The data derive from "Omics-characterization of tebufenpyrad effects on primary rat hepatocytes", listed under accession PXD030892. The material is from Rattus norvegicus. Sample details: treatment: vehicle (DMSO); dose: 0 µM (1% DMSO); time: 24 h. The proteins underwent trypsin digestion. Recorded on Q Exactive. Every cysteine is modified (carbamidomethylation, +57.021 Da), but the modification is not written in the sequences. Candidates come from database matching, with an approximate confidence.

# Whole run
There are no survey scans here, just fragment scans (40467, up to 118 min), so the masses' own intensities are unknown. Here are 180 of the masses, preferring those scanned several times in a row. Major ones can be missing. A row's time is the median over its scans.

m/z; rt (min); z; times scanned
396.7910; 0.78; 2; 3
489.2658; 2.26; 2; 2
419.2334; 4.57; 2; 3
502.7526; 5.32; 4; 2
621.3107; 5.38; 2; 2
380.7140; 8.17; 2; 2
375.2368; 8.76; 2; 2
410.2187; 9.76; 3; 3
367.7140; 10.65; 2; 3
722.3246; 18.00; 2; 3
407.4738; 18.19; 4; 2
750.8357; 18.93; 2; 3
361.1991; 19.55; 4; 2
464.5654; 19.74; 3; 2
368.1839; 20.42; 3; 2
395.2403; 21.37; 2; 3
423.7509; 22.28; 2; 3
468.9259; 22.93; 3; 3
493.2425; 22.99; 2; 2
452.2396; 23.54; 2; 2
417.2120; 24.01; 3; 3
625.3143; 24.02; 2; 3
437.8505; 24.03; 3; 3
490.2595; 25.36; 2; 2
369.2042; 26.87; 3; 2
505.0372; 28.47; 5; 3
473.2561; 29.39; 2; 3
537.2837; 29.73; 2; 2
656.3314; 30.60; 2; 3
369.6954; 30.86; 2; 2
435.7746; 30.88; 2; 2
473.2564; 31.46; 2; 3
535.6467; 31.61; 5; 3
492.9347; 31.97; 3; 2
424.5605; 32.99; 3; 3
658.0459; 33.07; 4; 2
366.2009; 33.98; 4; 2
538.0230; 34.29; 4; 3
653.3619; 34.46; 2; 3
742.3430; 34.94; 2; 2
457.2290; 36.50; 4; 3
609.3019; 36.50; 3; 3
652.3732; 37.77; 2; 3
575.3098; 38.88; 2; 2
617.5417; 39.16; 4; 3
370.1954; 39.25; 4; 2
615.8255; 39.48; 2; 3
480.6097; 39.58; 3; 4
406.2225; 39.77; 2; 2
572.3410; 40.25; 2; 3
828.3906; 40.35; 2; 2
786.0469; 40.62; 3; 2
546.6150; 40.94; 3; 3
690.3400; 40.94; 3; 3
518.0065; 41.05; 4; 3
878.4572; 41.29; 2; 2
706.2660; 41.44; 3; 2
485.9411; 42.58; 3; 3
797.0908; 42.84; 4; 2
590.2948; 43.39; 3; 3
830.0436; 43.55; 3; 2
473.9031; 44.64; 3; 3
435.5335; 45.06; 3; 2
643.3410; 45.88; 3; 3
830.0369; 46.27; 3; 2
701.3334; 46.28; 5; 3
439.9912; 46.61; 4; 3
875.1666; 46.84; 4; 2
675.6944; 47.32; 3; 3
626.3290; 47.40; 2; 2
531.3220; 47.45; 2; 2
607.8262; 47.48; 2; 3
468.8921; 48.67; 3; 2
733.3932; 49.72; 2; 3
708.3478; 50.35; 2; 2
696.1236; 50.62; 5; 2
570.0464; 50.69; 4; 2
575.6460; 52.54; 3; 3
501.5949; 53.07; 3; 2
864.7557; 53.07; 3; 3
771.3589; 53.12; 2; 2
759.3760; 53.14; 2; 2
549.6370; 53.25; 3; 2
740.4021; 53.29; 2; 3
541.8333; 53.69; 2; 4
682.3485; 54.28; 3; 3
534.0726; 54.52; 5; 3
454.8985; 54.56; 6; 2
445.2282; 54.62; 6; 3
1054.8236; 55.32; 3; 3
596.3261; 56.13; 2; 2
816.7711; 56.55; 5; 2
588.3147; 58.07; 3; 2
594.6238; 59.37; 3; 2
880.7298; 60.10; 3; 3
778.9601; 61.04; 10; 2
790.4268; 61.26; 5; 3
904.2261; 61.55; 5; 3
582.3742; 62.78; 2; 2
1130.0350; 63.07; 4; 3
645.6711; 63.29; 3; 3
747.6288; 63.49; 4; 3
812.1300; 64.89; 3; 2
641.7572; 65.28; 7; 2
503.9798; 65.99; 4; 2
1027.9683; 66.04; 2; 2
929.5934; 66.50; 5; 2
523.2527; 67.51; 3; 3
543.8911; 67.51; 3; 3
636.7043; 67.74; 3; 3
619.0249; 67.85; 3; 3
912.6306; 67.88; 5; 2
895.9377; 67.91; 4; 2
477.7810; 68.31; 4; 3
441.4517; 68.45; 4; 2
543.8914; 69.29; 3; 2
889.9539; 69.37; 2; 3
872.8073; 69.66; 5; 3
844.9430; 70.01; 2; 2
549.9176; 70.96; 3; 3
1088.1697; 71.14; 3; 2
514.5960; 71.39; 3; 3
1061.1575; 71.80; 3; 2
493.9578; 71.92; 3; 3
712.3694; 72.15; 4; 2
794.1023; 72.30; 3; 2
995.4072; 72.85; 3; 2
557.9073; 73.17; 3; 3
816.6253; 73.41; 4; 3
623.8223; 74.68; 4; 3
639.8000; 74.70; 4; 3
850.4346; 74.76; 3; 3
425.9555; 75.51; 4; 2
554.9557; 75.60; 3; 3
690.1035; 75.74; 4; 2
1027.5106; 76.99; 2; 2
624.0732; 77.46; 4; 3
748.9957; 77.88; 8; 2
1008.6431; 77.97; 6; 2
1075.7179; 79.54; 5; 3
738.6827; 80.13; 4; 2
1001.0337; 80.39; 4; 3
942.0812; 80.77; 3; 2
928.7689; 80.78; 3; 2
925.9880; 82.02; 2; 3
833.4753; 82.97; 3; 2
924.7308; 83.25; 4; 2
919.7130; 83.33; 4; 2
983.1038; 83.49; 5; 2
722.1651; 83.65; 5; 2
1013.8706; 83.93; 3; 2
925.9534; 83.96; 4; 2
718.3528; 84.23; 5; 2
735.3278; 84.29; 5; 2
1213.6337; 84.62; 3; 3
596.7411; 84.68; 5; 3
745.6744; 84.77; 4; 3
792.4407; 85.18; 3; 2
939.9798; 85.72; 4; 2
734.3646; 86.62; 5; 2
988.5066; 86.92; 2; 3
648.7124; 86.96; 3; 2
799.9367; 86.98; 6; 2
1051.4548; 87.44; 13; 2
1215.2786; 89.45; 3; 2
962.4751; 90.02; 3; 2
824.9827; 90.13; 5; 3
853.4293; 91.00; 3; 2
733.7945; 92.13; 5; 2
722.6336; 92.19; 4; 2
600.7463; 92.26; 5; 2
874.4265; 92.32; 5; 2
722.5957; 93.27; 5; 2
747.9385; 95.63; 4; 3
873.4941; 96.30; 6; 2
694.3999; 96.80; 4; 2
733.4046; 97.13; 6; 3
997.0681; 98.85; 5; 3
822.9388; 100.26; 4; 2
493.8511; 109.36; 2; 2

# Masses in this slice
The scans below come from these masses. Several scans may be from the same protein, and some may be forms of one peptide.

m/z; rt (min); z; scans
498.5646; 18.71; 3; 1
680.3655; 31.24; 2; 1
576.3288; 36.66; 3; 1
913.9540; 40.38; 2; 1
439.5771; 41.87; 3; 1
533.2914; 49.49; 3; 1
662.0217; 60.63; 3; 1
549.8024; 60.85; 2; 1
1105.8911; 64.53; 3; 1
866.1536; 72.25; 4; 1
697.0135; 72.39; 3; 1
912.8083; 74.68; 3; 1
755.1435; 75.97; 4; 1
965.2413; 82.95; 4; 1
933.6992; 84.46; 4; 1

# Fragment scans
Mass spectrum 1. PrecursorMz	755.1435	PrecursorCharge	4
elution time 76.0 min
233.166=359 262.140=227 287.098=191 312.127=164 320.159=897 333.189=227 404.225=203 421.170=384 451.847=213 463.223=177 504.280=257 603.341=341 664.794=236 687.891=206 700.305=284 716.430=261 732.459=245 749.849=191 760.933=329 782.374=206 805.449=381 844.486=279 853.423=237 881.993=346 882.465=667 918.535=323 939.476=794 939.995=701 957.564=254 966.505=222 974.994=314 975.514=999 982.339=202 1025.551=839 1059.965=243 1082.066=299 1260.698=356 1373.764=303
Peak identities:
333.189 → y2 +WK
404.225 → y3 +A
1260.698 → y11
1373.764 → y12 +I
760.933 → y13++ +F
881.993 → y16++ +GNA
939.476 → y17++ +D
974.994 → y18++ +A
1025.551 → y19++ +T
1082.066 → y20++ +I
320.159 → b3 +TAF
782.374 → b7
853.423 → b8 +A
966.505 → b9 +I
957.564 → y8-H2O
287.098 → int. DGN
421.170 → int. SDFA
Proposed peptides:
#1 TAFISDFAITADGNAFIGDIKDKVTAWK picked at isotope +2, probability 65%
#2 TAFISDFAITADGN(deam)AFIGDIKDKVTAWK picked at isotope +1, probability 25%
Deamidation and a 13C precursor both add about 1 Da.

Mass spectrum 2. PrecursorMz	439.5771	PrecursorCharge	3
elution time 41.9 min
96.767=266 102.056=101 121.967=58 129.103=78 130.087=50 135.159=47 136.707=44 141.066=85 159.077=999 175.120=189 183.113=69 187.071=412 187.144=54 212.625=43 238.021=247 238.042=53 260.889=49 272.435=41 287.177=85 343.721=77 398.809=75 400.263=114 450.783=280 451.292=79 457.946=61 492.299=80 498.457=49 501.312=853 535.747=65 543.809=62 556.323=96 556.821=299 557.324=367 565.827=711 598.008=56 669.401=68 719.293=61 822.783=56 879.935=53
Peak identities:
175.120 → y1 +R
287.177 → y4++ +ELR
343.721 → y5++ +L
400.263 → y6++ +L
450.783 → y7++ +T
501.312 → y8++ +T
565.827 → y9++ +E
187.071 → b2 +DA
556.323 → y4-NH3
669.401 → y5-NH3
492.299 → y8-H2O++
556.821 → y9-H2O++
557.324 → y9-NH3++
159.077 → a2
102.056 → imm. E
Proposed peptides:
#1 DAETTLLELRR, probability 99%

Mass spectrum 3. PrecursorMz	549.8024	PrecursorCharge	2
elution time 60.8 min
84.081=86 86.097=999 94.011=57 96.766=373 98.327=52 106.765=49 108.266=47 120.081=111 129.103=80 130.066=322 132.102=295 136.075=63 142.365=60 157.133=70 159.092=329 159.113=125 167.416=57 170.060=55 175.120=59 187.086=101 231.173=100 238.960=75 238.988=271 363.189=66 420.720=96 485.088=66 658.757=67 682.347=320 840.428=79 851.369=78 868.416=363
Peak identities: no assignments
Proposed peptides: not identified

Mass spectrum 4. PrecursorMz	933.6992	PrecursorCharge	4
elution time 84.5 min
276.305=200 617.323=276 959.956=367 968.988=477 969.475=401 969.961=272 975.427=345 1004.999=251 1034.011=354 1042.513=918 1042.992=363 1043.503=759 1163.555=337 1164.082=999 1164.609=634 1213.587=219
Peak identities: no assignments
Proposed peptides: none found

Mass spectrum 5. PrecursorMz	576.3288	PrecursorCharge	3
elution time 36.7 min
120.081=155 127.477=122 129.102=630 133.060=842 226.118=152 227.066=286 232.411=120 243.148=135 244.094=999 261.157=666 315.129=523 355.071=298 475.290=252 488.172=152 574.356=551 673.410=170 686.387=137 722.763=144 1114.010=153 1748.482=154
Peak identities:
261.157 → y2 +NK
475.290 → y4 +TI
574.356 → y5 +V
244.094 → b2 +DQ
315.129 → b3 +A
129.102 → y1-H2O
243.148 → y2-H2O
227.066 → b2-NH3
Proposed peptides:
#1 DQAVLQKDGVVVTINK, probability 90%

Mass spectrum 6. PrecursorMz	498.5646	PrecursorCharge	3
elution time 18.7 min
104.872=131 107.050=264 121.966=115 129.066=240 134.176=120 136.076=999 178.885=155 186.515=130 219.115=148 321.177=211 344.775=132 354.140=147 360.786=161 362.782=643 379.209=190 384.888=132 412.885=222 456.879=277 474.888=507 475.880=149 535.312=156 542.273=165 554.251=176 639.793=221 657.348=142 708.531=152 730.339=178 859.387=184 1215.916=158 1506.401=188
Peak identities:
379.209 → y3 +FGR
542.273 → y4 +Y
730.339 → y6 +ST
859.387 → y7 +E
639.793 → y11++
129.066 → b2 +AG
554.251 → y9-NH3++
354.140 → int. HES
136.076 → imm. Y
Proposed peptides:
#1 AGSPGQHESTYFGR, probability 90%

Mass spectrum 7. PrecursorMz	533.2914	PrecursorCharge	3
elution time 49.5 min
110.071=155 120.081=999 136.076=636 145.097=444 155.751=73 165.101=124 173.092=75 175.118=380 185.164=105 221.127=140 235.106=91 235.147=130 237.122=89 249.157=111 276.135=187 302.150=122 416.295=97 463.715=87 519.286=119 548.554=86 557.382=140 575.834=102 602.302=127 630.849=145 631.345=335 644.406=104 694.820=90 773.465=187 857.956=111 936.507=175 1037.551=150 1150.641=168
Peak identities:
175.118 → y1 +R
416.295 → y3 +LK
644.406 → y5 +EV
773.465 → y6 +E
936.507 → y7 +Y
1037.551 → y8 +T
519.286 → y8++
1150.641 → y9 +L
575.834 → y9++
173.092 → b2 +AT
630.849 → y10-H2O++
631.345 → y10-NH3++
302.150 → b3-H2O
145.097 → a2
276.135 → int. FQ
120.081 → imm. F
136.076 → imm. Y
Proposed peptides:
#1 ATFQLTYEEVLKR, probability 99%

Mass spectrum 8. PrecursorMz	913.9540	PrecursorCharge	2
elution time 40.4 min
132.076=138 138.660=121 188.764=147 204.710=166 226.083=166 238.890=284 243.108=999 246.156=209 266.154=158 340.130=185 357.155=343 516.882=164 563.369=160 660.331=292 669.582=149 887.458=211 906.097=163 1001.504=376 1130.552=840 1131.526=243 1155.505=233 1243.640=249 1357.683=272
Peak identities:
246.156 → y2 +AR
660.331 → y6
887.458 → y8 +NL
1001.504 → y9 +N
1130.552 → y10 +E
1243.640 → y11 +L
1357.683 → y12 +N
243.108 → b2 +NQ
357.155 → b3 +N
226.083 → b2-NH3
340.130 → b3-NH3
Proposed peptides:
#1 NQNINLENNLGEVEAR, probability 99%

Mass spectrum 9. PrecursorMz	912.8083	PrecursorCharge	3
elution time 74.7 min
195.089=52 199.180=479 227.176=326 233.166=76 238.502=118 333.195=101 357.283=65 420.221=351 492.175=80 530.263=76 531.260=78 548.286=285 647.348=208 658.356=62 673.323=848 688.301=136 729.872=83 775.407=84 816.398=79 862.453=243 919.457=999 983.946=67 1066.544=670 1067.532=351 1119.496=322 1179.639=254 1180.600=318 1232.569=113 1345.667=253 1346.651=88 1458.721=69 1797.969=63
Peak identities:
333.195 → y2 +WK
420.221 → y3 +S
548.286 → y4 +Q
647.348 → y5 +V
775.407 → y6 +Q
862.453 → y7 +S
919.457 → y8 +G
1066.544 → y9 +F
227.176 → b2 +IL
530.263 → b5 +GDM
658.356 → b6 +K
1345.667 → b12
673.323 → b12++
1458.721 → b13 +L
729.872 → b13++
531.260 → y4-NH3
199.180 → a2
492.175 → int. DNFD
Proposed peptides:
#1 ILGDMKPVDNFDLVLFGSQVQSWK, probability 99%

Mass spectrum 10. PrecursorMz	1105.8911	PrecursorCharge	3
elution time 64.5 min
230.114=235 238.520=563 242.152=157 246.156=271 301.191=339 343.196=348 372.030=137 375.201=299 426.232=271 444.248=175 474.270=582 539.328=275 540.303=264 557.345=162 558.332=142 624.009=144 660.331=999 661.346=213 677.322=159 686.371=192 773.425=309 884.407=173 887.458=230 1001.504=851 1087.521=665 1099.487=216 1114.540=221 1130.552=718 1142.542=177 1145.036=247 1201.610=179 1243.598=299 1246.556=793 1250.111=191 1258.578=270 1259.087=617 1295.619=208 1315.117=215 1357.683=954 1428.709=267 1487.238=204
Peak identities:
246.156 → y2 +AR
375.201 → y3 +E
474.270 → y4 +V
660.331 → y6 +GE
773.425 → y7 +L
887.458 → y8 +N
1001.504 → y9 +N
1130.552 → y10 +E
1357.683 → y12 +NL
1087.521 → y19++
1145.036 → y20++ +D
1259.087 → y22++ +DL
1487.238 → y26++
343.196 → b3 +TLQ
444.248 → b4 +T
686.371 → b6 +LE
1250.111 → y22-H2O++
426.232 → b4-H2O
539.328 → b5-H2O
540.303 → b5-NH3
230.114 → int. QT
242.152 → int. LQ
Proposed peptides:
#1 TLQTLEIDLDSMKN(deam)QNINLENNLGEVEAR, probability 45%
#2 TLQTLEIDLDSMKNQN(deam)INLENNLGEVEAR, probability 30%
#3 TLQTLEIDLDSMKNQ(deam)NINLENNLGEVEAR, probability 10%
#4 other, probability 15%
Same sequence; the site is what is uncertain.

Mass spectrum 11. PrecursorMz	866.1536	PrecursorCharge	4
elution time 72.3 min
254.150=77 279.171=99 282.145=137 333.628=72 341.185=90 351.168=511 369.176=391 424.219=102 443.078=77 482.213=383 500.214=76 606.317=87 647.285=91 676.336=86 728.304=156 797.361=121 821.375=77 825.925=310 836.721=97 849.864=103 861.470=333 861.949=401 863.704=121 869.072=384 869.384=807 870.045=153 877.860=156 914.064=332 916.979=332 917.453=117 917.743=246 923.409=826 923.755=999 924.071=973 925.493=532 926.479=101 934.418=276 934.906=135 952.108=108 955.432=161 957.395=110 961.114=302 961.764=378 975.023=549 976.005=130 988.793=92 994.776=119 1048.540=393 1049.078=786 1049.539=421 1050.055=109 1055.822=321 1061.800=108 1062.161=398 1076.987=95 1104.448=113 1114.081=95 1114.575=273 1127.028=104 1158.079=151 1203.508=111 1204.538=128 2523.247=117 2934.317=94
Peak identities:
279.171 → y2 +IF
1055.822 → y28+++
957.395 → b8
1104.448 → b9 +F
1203.508 → b10 +V
728.304 → b12++ +HD
877.860 → b16++
934.418 → b17++ +L
1076.987 → b20++ +IDG
869.072 → b24+++
923.409 → b25+++ +Y
961.114 → b26+++ +I
Proposed peptides:
#1 HGTEVSCWFVHDNGAGLIDGVHTDYIVSDIF picked at isotope +1, probability 80%
#2 HGTEVSCWFVHDN(deam)GAGLIDGVHTDYIVSDIF, probability 5%
#3 other, probability 15%
Deamidation and a 13C precursor both add about 1 Da.

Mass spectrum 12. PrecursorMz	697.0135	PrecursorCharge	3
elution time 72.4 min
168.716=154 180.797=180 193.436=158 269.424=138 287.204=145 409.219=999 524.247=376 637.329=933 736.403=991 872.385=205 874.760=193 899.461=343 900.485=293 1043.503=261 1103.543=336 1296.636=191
Peak identities:
409.219 → y3 +SFR
524.247 → y4 +D
637.329 → y5 +L
736.403 → y6 +V
899.461 → y7 +Y
1103.543 → y9 +GF
872.385 → b8
Proposed peptides:
#1 GSSIHQDFLGFYVLDSFR picked at isotope +1, probability 90%

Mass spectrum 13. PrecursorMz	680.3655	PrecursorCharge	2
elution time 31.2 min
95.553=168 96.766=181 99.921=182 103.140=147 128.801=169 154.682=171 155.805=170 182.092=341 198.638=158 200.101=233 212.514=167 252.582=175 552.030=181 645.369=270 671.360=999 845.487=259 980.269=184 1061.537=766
Peak identities:
645.369 → y6
845.487 → y8 +TV
1061.537 → y10 +DT
200.101 → b2 +QA
182.092 → b2-H2O
671.360 → p-H2O++
Proposed peptides:
#1 QAVDTTVNGVSIR, probability 90%

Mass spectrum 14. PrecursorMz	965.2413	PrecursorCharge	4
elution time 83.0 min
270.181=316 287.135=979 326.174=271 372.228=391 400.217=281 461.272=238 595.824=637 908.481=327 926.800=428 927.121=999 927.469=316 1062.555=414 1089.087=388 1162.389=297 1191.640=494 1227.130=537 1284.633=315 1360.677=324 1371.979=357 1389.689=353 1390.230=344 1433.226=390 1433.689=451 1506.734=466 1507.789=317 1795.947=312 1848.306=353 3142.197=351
Peak identities:
595.824 → y11++
908.481 → y17++
1089.087 → y20++ +VFD
1227.130 → y22++ +FE
1284.633 → y23++ +D
1389.689 → y25++ +PL
926.800 → y25+++
1506.734 → y27++ +FS
287.135 → b3 +TQG
400.217 → b4 +L
1433.226 → b26++
Proposed peptides:
#1 TQGLLGQFFSPLDFEVFDLRPGSDPTKTDATMVVK picked at isotope +1, probability 85%
#2 other, probability 15%

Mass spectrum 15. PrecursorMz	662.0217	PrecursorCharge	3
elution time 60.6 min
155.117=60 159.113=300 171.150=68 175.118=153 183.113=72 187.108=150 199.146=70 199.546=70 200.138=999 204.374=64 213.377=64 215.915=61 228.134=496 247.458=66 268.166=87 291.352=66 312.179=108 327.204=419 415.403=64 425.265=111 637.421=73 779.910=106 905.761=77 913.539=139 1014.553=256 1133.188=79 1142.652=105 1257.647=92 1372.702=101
Peak identities:
175.118 → y1 +R
312.179 → y2 +H
425.265 → y3 +L
637.421 → y5 +IV
913.539 → y7 +FE
1014.553 → y8 +T
1142.652 → y10 +GA
1257.647 → y11 +D
1372.702 → y12 +D
779.910 → y14++ +SV
228.134 → b2 +NL
327.204 → b3 +V
200.138 → a2
159.113 → int. VS-CO
171.150 → int. VV-CO
187.108 → int. VS
199.146 → int. VV
Proposed peptides:
#1 NLVVSVDDGATFEIVLHR, probability 99%

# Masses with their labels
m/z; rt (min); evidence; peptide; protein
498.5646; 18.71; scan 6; AGSPGQHESTYFGR; Itih1
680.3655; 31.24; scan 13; QAVDTTVNGVSIR; Itih1
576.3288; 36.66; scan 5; DQAVLQKDGVVVTINK; Itih1
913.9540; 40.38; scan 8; NQNINLENNLGEVEAR; Krt18 (or a close relative)
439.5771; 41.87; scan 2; DAETTLLELRR; Krt18 (or a close relative)
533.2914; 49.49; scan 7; ATFQLTYEEVLKR; Itih1
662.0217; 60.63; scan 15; NLVVSVDDGATFEIVLHR; Itih1
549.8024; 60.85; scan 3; no label; -
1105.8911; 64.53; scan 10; TLQTLEIDLDSMKN(deam)QNINLENNLGEVEAR (site uncertain); Krt18 (or a close relative)
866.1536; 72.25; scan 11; HGTEVSCWFVHDNGAGLIDGVHTDYIVSDIF picked at isotope +1 (uncertain); Itih1
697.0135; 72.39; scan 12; GSSIHQDFLGFYVLDSFR picked at isotope +1; Itih1
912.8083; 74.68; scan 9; ILGDMKPVDNFDLVLFGSQVQSWK; Itih1
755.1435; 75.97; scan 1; TAFISDFAITADGNAFIGDIKDKVTAWK picked at isotope +2 (uncertain); Itih1
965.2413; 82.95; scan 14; TQGLLGQFFSPLDFEVFDLRPGSDPTKTDATMVVK picked at isotope +1; Itih1
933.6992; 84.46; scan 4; no label; -

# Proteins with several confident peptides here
- Scans 1, 5, 6, 7, 9, 11, 12, 13, 14 and 15: 10 peptides of Inter-alpha-trypsin inhibitor heavy chain H1 (Itih1, B2RYM3). These scans cover residues 36-48, 88-115, 152-164, 312-335, 712-725, 759-774, 777-794, 798-815, 820-854 and 874-904 of its 904 residues.
- Scans 2, 8 and 10: 3 peptides of Keratin, type I cytoskeletal 18 (Krt18, Q5BJY9). These scans cover residues 284-323 of its 423 residues.